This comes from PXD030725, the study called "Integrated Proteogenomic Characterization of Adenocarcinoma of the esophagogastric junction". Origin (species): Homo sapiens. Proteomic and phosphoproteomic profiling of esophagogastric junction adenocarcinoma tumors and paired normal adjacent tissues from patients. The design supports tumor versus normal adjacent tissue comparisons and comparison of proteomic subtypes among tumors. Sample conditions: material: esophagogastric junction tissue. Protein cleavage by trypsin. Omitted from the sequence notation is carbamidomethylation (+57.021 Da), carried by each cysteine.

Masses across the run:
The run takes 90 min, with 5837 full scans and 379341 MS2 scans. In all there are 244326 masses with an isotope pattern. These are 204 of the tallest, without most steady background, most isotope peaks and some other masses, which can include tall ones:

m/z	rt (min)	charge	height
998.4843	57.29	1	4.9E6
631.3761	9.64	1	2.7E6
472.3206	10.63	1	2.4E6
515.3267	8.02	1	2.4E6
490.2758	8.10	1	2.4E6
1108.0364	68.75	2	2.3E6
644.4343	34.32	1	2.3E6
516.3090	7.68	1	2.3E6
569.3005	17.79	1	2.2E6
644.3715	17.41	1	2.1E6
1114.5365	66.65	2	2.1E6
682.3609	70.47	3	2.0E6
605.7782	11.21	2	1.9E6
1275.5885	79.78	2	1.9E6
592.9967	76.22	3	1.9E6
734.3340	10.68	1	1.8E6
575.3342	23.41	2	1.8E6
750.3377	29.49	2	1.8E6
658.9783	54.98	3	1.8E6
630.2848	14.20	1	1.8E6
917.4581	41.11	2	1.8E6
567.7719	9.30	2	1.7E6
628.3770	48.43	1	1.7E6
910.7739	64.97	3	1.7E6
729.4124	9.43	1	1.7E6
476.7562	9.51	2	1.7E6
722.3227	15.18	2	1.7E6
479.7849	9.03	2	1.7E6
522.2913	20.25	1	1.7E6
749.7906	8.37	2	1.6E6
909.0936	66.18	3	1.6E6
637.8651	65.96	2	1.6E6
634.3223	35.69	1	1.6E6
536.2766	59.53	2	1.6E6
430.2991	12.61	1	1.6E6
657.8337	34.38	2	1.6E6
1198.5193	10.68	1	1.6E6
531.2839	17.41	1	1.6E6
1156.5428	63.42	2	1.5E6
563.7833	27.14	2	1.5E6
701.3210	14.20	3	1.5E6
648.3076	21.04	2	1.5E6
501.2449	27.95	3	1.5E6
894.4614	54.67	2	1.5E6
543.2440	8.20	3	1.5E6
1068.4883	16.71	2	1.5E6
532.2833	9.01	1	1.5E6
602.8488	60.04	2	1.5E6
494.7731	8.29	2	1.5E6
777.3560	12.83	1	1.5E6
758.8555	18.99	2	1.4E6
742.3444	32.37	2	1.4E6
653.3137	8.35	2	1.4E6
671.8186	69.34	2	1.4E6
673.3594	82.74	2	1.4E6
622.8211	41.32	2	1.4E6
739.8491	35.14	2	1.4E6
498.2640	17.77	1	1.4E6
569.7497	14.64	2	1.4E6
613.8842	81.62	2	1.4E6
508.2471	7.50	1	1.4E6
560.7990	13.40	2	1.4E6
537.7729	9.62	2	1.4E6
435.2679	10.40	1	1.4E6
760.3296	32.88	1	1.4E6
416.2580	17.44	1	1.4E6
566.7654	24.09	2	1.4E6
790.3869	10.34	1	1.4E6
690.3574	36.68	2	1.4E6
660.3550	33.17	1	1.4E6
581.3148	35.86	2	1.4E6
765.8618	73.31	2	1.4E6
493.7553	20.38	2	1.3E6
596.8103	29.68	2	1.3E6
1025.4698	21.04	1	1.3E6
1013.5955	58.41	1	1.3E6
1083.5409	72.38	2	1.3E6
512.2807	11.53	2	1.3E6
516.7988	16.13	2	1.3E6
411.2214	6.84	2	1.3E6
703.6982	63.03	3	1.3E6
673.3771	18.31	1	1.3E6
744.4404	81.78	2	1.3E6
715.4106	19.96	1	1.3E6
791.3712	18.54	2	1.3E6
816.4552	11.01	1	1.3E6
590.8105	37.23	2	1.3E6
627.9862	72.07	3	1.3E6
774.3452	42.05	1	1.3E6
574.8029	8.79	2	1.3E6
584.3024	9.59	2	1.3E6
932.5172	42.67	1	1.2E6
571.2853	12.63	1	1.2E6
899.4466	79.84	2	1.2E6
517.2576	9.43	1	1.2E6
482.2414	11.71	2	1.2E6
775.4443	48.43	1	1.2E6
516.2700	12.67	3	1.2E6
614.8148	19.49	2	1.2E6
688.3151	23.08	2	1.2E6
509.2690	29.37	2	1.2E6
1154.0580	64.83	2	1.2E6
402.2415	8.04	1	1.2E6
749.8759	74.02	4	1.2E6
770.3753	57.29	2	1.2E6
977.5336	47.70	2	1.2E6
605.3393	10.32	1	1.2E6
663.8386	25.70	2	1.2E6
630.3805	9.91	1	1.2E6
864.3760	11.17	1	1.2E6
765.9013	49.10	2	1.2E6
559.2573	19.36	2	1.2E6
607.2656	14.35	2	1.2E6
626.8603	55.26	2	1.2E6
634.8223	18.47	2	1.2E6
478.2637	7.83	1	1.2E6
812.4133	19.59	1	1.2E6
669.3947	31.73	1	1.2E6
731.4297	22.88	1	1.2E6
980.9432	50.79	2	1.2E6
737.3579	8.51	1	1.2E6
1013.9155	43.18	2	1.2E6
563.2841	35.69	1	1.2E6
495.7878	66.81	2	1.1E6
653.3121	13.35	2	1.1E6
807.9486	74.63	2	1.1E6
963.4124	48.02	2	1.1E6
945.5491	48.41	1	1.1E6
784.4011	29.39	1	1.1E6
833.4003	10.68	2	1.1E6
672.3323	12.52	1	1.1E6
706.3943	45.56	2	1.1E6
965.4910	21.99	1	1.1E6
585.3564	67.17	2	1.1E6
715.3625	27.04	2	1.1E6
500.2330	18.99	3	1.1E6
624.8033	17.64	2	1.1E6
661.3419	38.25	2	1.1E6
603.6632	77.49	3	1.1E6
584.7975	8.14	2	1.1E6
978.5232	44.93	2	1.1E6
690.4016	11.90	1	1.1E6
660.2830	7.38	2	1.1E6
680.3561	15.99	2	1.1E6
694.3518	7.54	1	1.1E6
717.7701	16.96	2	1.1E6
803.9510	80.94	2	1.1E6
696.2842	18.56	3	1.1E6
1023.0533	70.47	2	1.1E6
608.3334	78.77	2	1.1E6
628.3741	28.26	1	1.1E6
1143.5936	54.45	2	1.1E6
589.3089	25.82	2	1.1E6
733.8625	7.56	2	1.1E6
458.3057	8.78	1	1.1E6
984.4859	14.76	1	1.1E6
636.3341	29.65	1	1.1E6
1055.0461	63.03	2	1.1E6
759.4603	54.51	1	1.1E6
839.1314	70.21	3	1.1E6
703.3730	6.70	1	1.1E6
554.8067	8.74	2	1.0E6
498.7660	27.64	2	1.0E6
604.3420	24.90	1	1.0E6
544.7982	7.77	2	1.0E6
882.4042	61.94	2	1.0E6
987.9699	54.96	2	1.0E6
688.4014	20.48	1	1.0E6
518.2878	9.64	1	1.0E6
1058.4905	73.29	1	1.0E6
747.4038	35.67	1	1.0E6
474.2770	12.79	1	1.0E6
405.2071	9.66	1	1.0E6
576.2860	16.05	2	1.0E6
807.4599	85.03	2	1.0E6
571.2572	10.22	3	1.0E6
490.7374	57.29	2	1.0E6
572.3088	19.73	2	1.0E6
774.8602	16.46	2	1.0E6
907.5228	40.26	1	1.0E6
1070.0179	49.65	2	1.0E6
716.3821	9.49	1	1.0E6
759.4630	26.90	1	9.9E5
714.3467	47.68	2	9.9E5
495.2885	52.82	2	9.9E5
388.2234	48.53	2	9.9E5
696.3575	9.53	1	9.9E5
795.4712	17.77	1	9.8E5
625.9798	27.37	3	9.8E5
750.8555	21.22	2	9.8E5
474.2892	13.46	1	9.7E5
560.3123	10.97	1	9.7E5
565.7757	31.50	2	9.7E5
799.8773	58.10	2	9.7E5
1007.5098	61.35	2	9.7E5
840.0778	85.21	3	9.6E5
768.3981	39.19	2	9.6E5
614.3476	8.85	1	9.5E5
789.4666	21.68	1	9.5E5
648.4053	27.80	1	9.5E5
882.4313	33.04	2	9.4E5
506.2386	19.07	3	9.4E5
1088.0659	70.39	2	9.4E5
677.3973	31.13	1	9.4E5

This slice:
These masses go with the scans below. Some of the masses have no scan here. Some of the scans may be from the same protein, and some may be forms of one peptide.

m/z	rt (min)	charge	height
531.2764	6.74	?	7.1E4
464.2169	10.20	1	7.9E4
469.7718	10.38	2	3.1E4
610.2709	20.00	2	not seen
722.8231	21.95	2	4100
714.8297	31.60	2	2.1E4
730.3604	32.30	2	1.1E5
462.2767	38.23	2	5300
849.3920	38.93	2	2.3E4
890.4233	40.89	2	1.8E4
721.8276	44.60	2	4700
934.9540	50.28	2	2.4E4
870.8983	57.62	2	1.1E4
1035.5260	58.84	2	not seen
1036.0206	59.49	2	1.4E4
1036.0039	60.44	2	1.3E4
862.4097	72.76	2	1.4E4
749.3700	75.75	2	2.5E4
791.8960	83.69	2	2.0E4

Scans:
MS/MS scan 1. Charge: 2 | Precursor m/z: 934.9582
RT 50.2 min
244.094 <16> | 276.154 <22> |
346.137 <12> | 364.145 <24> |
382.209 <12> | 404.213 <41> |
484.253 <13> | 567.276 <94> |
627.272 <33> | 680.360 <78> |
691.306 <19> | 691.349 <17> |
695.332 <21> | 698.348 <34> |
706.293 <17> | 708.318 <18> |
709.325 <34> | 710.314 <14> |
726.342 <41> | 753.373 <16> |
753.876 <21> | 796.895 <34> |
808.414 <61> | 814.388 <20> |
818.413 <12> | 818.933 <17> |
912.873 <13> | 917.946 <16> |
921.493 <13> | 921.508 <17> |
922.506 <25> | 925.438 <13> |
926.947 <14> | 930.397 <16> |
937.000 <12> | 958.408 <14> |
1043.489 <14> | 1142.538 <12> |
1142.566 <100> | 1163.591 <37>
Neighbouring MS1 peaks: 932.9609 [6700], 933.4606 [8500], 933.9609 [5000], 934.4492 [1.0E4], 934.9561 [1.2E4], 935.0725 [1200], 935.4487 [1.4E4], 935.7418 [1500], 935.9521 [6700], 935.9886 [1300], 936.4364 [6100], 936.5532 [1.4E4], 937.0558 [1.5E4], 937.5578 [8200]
Possible peptides:
1. EFSVNENQLQLYQEK (99%)
Source protein: 1-phosphatidylinositol 4,5-bisphosphate phosphodiesterase gamma-2 (PLCG2, P16885)
What each peak is: 276.15: y2; 346.14: b3-H2O; 364.15: b3; 404.21: y3; 567.28: y4; 680.36: y5; 695.33: y11-NH3++; 706.29: b6; 753.37: y12++; 753.88: y12++ iso1; 796.90: y13++; 808.41: y6; 921.51: y7; 930.40: b8-H2O; 1043.49: b9-H2O; 1163.59: y9

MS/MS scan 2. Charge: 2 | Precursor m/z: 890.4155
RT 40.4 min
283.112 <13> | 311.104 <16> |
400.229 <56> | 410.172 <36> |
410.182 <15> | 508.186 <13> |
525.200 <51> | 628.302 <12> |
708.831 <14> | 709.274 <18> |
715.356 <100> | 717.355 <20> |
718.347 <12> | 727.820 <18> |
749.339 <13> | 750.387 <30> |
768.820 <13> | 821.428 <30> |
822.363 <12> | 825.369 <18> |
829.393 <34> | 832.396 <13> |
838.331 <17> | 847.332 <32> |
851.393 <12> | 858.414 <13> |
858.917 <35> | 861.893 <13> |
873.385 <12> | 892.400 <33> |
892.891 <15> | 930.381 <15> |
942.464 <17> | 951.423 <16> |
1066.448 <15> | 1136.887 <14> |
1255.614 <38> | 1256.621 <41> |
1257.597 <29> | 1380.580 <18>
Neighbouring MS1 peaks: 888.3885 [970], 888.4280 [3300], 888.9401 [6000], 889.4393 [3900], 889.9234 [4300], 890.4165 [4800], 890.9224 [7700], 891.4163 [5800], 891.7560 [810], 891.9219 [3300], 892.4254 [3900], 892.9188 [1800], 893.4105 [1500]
Possible peptides:
1. M(+15.99)YVDPSEINPSMPQR (90%)
Source protein: 1-phosphatidylinositol 4,5-bisphosphate phosphodiesterase gamma-2 (PLCG2, P16885)
What each peak is: 283.11: a2; 311.10: b2; 400.23: y3; 410.17: b3; 525.20: b4; 628.30: y11++; 709.27: b6; 715.36: y6; 829.39: y7; 838.33: b7; 942.46: y8; 951.42: b8; 1255.61: y11; 1256.62: y11 iso1; 1380.58: b12

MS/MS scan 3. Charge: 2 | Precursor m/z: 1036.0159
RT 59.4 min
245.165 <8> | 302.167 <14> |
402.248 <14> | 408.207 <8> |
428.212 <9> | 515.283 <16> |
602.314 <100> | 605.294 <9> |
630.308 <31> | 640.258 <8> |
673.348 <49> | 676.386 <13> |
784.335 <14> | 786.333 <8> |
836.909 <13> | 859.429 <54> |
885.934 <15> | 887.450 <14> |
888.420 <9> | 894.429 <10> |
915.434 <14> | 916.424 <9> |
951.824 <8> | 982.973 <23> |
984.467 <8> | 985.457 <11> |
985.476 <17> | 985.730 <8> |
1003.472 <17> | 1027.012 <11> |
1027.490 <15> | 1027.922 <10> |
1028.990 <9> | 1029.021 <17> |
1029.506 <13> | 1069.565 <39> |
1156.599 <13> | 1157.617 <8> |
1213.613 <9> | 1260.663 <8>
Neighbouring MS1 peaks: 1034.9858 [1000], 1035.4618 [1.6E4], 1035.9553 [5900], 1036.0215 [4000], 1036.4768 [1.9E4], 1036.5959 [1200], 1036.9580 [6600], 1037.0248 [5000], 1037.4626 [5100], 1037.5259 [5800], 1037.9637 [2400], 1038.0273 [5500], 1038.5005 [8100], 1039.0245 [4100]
Possible peptides:
1. TTVVNDN(+0.98)GLSPIWAPTQEK (85%)
Source protein: 1-phosphatidylinositol 4,5-bisphosphate phosphodiesterase gamma-2 (PLCG2, P16885)
What each peak is: 302.17: b3; 428.21: VVND internal; 515.28: b5; 602.31: y5; 630.31: b6; 673.35: y6; 784.34: b8-H2O; 859.43: y7; 887.45: a9; 915.43: b9; 984.47: b10-H2O; 985.46: b10-NH3; 1027.01: p-H2O++; 1069.57: y9; 1156.60: y10

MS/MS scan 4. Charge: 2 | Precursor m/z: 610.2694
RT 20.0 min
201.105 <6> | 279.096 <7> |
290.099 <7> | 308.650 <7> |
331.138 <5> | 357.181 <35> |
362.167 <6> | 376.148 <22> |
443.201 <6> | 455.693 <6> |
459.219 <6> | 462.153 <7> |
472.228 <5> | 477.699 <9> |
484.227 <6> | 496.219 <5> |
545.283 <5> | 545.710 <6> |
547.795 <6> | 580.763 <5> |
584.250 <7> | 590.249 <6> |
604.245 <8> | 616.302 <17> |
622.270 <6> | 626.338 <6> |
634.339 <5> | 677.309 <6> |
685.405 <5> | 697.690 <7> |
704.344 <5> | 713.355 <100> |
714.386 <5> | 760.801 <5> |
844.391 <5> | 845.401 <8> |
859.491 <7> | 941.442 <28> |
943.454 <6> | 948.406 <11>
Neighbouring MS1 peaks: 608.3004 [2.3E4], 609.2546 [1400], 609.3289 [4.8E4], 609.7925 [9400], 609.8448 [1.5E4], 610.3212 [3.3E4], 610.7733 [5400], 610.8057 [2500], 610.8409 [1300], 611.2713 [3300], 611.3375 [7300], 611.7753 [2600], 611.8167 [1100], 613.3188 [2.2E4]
Possible peptides:
1. YDPMPPESQR (90%)
Source protein: 1-phosphatidylinositol 4,5-bisphosphate phosphodiesterase gamma-2 (PLCG2, P16885)
What each peak is: 279.10: b2; 308.65: y5++; 357.18: y6++; 376.15: b3; 604.25: b5; 616.30: y5; 713.36: y6; 844.39: y7; 941.44: y8

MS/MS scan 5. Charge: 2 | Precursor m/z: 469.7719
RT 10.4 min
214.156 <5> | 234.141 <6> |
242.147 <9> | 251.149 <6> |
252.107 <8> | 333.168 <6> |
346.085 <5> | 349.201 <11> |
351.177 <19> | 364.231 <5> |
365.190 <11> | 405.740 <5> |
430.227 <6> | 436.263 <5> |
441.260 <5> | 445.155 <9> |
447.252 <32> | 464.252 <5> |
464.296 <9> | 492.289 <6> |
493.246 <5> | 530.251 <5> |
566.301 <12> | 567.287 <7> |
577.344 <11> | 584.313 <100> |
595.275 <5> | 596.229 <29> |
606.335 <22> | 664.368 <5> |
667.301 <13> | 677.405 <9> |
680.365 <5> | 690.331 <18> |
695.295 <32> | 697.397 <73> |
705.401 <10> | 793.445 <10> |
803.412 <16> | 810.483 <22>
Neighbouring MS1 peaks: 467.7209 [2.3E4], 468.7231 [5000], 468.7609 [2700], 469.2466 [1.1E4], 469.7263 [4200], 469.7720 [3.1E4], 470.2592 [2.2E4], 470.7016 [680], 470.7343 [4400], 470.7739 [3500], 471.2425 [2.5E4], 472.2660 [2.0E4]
Possible peptides:
1. GALIHNVSK (99%)
Source protein: 1-phosphatidylinositol 4,5-bisphosphate phosphodiesterase gamma-2 (PLCG2, P16885)
What each peak is: 214.16: a3; 234.14: y2; 242.15: b3; 251.15: IH internal; 252.11: HN internal; 349.20: y6++; 351.18: HNV internal; 364.23: LIH internal; 365.19: IHN internal; 405.74: y7++; 430.23: y4-NH3; 441.26: y8++; 447.25: y4; 464.30: a5; 492.29: b5; 566.30: y5-H2O; 567.29: y5-NH3; 584.31: y5; 606.34: b6; 677.41: a7; 680.37: y6-NH3; 697.40: y6; 705.40: b7; 793.45: y7-NH3; 810.48: y7

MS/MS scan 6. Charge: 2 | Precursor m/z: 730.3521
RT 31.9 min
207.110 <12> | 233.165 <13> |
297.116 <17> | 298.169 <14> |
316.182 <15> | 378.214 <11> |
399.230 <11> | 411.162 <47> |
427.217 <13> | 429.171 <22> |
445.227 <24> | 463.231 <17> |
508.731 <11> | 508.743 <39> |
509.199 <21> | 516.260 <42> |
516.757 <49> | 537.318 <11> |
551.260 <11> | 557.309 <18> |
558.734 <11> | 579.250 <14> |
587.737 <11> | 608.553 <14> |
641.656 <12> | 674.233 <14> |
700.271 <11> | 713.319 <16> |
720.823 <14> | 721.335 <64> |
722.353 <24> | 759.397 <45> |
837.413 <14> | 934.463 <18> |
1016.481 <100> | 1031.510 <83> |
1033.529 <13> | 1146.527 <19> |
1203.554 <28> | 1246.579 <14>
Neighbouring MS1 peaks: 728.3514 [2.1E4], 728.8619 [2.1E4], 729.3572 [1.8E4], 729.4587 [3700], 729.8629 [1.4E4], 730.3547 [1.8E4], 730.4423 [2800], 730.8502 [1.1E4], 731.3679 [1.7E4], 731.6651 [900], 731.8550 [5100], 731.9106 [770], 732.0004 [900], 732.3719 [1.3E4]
Possible peptides:
1. QQGDPPVEFATDR (90%)
Source protein: 1-phosphatidylinositol 4,5-bisphosphate phosphodiesterase gamma-2 (PLCG2, P16885)
What each peak is: 297.12: b3-NH3; 411.16: b4-H2O; 429.17: b4; 509.20: b5-NH3; 516.26: y9++; 516.76: y9++ iso1; 721.34: p-H2O++; 722.35: b7; 837.41: y7; 934.46: y8; 1031.51: y9; 1146.53: y10; 1203.55: y11

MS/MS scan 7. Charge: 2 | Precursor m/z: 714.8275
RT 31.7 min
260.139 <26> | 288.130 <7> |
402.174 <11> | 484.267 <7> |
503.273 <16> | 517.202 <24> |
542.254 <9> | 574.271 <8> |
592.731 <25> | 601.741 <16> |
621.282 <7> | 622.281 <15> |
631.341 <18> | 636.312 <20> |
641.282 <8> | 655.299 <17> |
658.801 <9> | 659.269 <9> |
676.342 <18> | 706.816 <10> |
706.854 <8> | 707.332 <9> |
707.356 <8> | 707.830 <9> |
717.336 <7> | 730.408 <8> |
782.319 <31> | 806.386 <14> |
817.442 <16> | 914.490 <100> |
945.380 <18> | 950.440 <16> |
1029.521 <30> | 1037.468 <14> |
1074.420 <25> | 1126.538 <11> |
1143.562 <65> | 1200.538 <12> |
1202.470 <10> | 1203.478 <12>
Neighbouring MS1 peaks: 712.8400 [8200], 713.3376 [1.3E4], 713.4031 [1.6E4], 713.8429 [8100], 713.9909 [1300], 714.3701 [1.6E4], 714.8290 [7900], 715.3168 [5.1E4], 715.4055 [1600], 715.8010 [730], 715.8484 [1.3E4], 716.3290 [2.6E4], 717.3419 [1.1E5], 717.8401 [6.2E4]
Possible peptides:
1. LLQEYCMETGGK (90%)
Source protein: 1-phosphatidylinositol 4,5-bisphosphate phosphodiesterase gamma-2 (PLCG2, P16885)
What each peak is: 484.27: b4; 592.73: y10-H2O++; 601.74: y10++; 622.28: y6; 782.32: y7; 945.38: y8; 1074.42: y9; 1202.47: y10; 1203.48: y10 iso1

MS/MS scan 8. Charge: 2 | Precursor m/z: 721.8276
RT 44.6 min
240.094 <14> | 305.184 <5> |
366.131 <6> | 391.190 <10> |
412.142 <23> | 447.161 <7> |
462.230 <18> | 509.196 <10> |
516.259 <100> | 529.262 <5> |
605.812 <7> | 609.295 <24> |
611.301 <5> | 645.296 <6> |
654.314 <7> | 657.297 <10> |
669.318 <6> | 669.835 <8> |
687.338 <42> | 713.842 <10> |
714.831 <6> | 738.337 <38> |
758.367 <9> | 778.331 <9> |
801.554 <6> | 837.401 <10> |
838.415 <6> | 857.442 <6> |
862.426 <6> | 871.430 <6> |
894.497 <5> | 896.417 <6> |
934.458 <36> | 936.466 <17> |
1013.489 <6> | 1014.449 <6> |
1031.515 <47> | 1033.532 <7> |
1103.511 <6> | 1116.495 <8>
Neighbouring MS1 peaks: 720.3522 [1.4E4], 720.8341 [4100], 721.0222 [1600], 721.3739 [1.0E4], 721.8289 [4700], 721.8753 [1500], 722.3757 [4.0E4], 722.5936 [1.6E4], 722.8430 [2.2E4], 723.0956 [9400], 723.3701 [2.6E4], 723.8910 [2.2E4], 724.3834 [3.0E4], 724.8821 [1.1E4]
Relative to scan 6, this peptide measures about 17.05 Da lighter. The peaks in common include scan 6's y7, y8, y9 and y9++.
Possible peptides:
1. (-17.03)-QQGDPPVEFATDR (99%)
Source protein: 1-phosphatidylinositol 4,5-bisphosphate phosphodiesterase gamma-2 (PLCG2, P16885)
What each peak is: 240.09: b2; 391.19: y3; 412.14: b4; 462.23: y4; 509.20: b5; 516.26: y9++; 609.30: y5; 657.30: y12-H2O++; 738.34: y6; 837.40: y7; 934.46: y8; 1013.49: y9-H2O; 1031.52: y9

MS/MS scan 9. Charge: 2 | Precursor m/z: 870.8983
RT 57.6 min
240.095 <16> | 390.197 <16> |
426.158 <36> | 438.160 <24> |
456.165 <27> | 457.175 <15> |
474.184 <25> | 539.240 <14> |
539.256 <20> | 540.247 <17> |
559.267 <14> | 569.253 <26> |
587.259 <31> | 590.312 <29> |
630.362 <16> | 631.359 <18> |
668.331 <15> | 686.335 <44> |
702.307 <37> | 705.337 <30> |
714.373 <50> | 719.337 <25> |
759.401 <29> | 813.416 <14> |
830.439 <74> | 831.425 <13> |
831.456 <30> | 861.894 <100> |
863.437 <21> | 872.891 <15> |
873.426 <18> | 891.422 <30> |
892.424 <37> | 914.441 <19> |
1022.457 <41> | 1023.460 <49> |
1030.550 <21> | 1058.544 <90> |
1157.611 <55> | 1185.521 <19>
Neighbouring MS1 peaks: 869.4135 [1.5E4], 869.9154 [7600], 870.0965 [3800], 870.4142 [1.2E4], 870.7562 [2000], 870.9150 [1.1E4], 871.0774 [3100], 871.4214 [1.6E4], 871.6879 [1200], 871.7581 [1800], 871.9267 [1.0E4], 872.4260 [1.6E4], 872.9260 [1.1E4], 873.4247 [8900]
Possible peptides:
1. QQGELYMWDSIDQK (90%)
Source protein: 1-phosphatidylinositol 4,5-bisphosphate phosphodiesterase gamma-2 (PLCG2, P16885)
What each peak is: 240.10: b2-NH3; 390.20: y3; 426.16: b4-NH3; 539.24: b5-NH3; 590.31: y5; 702.31: b6-NH3; 705.34: y6; 719.34: b6; 861.89: p-H2O++; 891.42: y7; 1022.46: y8; 1023.46: y8 iso1; 1185.52: y9

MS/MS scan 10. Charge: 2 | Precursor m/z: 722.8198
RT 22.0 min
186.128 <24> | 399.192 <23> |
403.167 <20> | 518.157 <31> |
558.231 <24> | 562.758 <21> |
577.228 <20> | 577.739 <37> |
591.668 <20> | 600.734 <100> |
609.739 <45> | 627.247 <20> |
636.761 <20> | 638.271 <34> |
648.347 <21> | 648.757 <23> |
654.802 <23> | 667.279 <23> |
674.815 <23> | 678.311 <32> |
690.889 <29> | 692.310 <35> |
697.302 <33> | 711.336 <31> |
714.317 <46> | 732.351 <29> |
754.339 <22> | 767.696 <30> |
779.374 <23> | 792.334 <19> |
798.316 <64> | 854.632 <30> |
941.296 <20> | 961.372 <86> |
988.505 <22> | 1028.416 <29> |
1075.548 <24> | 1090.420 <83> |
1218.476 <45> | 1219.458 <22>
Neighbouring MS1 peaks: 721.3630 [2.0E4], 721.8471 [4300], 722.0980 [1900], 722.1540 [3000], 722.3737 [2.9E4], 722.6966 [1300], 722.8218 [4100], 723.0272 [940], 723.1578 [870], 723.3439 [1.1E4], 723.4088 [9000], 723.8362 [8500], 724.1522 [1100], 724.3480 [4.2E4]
Compared with scan 7, this peptide measures about 15.98 Da heavier. Shifted by that mass: scan 7's y6 to 638.27, y7 to 798.32, y8 to 961.37, y9 to 1090.42, y10 to 1218.48.
Possible peptides:
1. LLQEYCM(+15.99)ETGGK (90%)
Source protein: 1-phosphatidylinositol 4,5-bisphosphate phosphodiesterase gamma-2 (PLCG2, P16885)
What each peak is: 577.74: y10-CH4SO++; 600.73: y10-H2O++; 609.74: y10++; 638.27: y6; 714.32: p-NH3++; 798.32: y7; 961.37: y8; 1090.42: y9; 1218.48: y10

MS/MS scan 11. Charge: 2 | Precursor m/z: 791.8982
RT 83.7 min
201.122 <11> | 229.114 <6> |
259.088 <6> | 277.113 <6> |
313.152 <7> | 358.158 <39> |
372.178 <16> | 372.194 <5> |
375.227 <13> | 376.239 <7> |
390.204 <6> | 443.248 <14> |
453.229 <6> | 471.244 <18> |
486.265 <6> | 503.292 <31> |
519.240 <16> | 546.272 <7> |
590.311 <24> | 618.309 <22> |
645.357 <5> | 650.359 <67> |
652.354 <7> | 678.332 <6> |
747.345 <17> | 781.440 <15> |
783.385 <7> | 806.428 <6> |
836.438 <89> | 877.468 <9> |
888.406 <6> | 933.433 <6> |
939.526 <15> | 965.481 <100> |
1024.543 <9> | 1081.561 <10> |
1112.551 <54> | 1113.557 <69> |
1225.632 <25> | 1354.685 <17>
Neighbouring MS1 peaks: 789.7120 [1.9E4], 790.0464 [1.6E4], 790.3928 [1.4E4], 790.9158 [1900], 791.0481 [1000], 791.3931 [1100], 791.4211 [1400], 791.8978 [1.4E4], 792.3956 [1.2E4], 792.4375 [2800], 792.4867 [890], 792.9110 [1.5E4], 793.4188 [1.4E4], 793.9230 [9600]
Possible peptides:
1. VEELFEWFQSIR (99%)
Source protein: 1-phosphatidylinositol 4,5-bisphosphate phosphodiesterase gamma-2 (PLCG2, P16885)
What each peak is: 201.12: a2; 229.11: b2; 358.16: b3; 372.18: EEL internal; 443.25: a4; 453.23: b4-H2O; 471.24: b4; 486.27: y4-NH3; 503.29: y4; 519.24: EELF internal; 618.31: b5; 650.36: y5; 783.39: p-NH3++; 836.44: y6; 933.43: b7; 965.48: y7; 1112.55: y8; 1113.56: y8 iso1; 1225.63: y9; 1354.69: y10

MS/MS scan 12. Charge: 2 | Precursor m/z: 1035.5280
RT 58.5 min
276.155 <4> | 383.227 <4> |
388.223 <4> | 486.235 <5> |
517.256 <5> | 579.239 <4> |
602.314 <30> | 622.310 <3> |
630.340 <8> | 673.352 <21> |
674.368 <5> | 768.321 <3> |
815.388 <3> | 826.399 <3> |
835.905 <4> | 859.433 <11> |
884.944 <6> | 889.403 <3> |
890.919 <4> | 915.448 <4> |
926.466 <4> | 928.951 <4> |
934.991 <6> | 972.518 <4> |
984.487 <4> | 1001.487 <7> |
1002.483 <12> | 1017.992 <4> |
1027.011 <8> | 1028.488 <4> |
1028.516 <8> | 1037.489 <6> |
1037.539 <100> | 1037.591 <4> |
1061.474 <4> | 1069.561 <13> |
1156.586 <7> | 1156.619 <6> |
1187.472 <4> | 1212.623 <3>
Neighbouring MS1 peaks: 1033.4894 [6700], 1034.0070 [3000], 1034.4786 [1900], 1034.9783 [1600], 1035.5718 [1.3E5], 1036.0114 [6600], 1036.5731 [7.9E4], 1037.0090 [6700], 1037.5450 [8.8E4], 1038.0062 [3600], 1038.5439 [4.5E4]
Compared with scan 3, the neutral mass is about 0.98 Da lighter. Shared peaks include scan 3's y5, y6, y7, y9 and y10.
Possible peptides:
1. TTVVNDNGLSPIWAPTQEK (90%)
Source protein: 1-phosphatidylinositol 4,5-bisphosphate phosphodiesterase gamma-2 (PLCG2, P16885)
What each peak is: 276.16: y2; 383.23: b4-H2O; 602.31: y5; 673.35: y6; 826.40: y15-H2O++; 859.43: y7; 884.94: y16++; 972.52: y8; 1001.49: b10; 1027.01: p-NH3++; 1069.56: y9; 1156.59: y10

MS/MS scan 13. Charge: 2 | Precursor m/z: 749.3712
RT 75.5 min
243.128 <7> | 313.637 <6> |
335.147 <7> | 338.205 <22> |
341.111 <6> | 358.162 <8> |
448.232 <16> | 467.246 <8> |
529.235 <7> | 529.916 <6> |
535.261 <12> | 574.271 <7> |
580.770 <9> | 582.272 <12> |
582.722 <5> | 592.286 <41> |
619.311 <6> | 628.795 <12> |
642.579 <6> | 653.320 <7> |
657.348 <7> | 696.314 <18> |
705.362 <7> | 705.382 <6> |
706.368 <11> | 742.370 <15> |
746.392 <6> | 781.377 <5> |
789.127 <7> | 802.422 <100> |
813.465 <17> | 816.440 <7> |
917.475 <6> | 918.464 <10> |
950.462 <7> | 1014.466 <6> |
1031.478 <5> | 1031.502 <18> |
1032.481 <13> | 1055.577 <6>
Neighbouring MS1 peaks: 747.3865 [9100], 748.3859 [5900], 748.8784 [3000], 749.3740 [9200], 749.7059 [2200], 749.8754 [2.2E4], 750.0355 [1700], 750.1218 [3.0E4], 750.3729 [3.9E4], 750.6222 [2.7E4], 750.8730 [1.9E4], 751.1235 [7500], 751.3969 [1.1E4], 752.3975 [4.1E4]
Possible peptides:
1. (-17.03)-QIIEDNPLGSLCR (99%)
Source protein: 1-phosphatidylinositol 4,5-bisphosphate phosphodiesterase gamma-2 (PLCG2, P16885)
What each peak is: 335.15: y2; 338.21: b3; 448.23: y3; 467.25: b4; 535.26: y4; 574.27: y5-H2O; 580.77: y10++; 582.27: b5; 592.29: y5; 628.80: y11-NH3++; 696.31: b6; 705.36: y6; 802.42: y7; 1014.47: y9-NH3; 1031.50: y9; 1032.48: b10-H2O

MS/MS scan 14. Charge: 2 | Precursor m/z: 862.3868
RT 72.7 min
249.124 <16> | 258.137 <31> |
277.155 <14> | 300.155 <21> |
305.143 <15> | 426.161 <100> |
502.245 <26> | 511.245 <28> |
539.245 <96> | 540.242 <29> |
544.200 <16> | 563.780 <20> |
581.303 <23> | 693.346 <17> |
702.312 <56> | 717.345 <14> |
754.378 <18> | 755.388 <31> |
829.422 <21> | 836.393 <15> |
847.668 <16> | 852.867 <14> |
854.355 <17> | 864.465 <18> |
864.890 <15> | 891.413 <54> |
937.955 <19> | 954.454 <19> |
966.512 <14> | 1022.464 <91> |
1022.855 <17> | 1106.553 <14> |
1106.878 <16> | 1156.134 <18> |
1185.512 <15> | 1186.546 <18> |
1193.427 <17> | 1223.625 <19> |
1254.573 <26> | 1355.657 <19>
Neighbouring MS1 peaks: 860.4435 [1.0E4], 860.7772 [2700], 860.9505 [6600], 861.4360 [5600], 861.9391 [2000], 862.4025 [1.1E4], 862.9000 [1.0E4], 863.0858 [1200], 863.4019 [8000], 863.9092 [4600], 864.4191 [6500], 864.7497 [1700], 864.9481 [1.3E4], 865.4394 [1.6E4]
Relative to scan 9, this peptide measures about 17.02 Da lighter. Recurring here: that scan's y7, y8 and y9. Moved by the same mass: that scan's b6 to 702.31.
Possible peptides:
1. (-17.03)-QQGELYMWDSIDQK (90%)
Source protein: 1-phosphatidylinositol 4,5-bisphosphate phosphodiesterase gamma-2 (PLCG2, P16885)
What each peak is: 300.16: GEL internal; 426.16: b4; 539.25: b5; 702.31: b6; 891.41: y7; 1022.46: y8; 1185.51: y9

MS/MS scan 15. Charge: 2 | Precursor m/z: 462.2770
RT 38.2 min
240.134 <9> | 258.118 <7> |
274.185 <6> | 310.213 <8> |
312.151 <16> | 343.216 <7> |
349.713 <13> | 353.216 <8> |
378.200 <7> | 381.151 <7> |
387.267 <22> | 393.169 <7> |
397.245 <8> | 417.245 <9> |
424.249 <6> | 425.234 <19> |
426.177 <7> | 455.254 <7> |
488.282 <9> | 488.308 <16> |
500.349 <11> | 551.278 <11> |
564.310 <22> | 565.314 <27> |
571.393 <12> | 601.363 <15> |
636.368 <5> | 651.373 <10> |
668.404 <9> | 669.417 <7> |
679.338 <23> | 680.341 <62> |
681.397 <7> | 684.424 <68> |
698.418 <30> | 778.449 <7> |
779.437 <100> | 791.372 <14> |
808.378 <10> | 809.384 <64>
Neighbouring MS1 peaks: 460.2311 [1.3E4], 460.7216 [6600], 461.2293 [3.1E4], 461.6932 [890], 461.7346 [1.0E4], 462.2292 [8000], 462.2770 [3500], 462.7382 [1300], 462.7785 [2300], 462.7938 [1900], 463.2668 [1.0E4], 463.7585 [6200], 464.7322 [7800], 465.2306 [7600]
Possible peptides:
1. (-17.03)-QKPVDLLK (90%)
Source protein: 1-phosphatidylinositol 4,5-bisphosphate phosphodiesterase gamma-2 (PLCG2, P16885)
What each peak is: 240.13: b2; 488.31: y4; 551.28: b5; 684.42: y6

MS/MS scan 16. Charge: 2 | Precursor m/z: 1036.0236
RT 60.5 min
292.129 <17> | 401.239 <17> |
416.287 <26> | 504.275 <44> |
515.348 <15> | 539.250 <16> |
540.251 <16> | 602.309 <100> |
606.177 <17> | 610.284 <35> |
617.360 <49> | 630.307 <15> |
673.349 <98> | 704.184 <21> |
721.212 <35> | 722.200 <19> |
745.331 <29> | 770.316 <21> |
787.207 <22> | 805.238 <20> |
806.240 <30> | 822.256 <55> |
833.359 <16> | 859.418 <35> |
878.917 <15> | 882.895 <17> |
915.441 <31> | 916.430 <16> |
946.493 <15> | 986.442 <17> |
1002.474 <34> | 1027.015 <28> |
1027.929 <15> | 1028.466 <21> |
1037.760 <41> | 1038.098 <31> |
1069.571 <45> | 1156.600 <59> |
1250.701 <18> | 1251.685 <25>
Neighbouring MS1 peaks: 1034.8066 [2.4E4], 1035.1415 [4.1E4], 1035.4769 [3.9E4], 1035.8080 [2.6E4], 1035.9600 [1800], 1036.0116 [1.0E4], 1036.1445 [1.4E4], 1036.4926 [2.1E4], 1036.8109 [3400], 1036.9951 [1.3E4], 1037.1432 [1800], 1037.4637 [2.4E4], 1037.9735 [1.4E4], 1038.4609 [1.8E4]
The same precursor as scan 3. The peaks in common include that scan's b6, b9, y5, y6, y7, y9 and y10.
Possible peptides:
1. TTVVNDN(+0.98)GLSPIWAPTQEK (90%)
Source protein: 1-phosphatidylinositol 4,5-bisphosphate phosphodiesterase gamma-2 (PLCG2, P16885)
What each peak is: 401.24: b4; 602.31: y5; 630.31: b6; 673.35: y6; 745.33: b7; 859.42: y7; 915.44: b9; 1002.47: b10; 1027.02: p-H2O++; 1069.57: y9; 1156.60: y10; 1251.69: y11-H2O

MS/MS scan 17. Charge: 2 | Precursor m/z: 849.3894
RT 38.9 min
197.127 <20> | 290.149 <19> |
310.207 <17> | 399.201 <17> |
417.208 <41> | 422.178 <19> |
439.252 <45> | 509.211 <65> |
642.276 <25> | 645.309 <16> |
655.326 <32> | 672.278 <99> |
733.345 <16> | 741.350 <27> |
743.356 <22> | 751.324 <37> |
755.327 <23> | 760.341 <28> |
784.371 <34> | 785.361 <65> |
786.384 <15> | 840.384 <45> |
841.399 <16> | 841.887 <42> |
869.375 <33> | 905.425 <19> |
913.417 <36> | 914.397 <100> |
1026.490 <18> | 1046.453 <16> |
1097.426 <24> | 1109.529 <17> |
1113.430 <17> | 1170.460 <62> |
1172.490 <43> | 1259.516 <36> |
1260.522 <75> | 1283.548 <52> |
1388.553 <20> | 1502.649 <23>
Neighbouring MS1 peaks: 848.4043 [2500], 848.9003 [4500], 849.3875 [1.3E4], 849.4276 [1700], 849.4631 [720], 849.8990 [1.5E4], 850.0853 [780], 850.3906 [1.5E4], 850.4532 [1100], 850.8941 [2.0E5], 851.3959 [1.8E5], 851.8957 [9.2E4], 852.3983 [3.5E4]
Possible peptides:
1. PVLESEEELYSSCR (99%)
Source protein: 1-phosphatidylinositol 4,5-bisphosphate phosphodiesterase gamma-2 (PLCG2, P16885)
What each peak is: 197.13: b2; 310.21: b3; 422.18: y3; 439.25: b4; 509.21: y4; 655.33: b6; 672.28: y5; 751.32: y12++; 784.37: b7; 785.36: y6; 840.38: p-H2O++; 913.42: b8; 914.40: y7; 1026.49: b9; 1172.49: y9; 1259.52: y10; 1388.55: y11

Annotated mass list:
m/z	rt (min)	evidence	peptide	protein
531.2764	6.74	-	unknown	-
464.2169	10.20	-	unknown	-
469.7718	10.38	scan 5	GALIHNVSK	PLCG2
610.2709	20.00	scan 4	YDPMPPESQR	PLCG2
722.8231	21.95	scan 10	LLQEYCM(+15.99)ETGGK	PLCG2
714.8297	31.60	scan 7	LLQEYCMETGGK	PLCG2
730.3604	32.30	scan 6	QQGDPPVEFATDR	PLCG2
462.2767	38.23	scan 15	(-17.03)-QKPVDLLK	PLCG2
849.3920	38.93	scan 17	PVLESEEELYSSCR	PLCG2
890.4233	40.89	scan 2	M(+15.99)YVDPSEINPSMPQR	PLCG2
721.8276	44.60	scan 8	(-17.03)-QQGDPPVEFATDR	PLCG2
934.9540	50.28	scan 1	EFSVNENQLQLYQEK	PLCG2
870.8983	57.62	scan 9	QQGELYMWDSIDQK	PLCG2
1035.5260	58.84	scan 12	TTVVNDNGLSPIWAPTQEK	PLCG2
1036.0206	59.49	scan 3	TTVVNDN(+0.98)GLSPIWAPTQEK	PLCG2
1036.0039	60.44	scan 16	TTVVNDN(+0.98)GLSPIWAPTQEK	PLCG2
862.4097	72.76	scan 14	(-17.03)-QQGELYMWDSIDQK	PLCG2
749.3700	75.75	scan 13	(-17.03)-QIIEDNPLGSLCR	PLCG2
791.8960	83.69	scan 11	VEELFEWFQSIR	PLCG2

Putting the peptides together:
- Scans 1, 2, 3, 4, 5, 6, 7, 8, 9, 10, 11, 12, 13, 14, 15, 16 and 17: 12 peptides of 1-phosphatidylinositol 4,5-bisphosphate phosphodiesterase gamma-2 (PLCG2, P16885). These scans cover residues 477-490, 546-557, 758-772, 793-801, 838-850, 880-904, 969-976, 1048-1057, 1101-1119, 1188-1201 and 1234-1248 of its 1265 residues.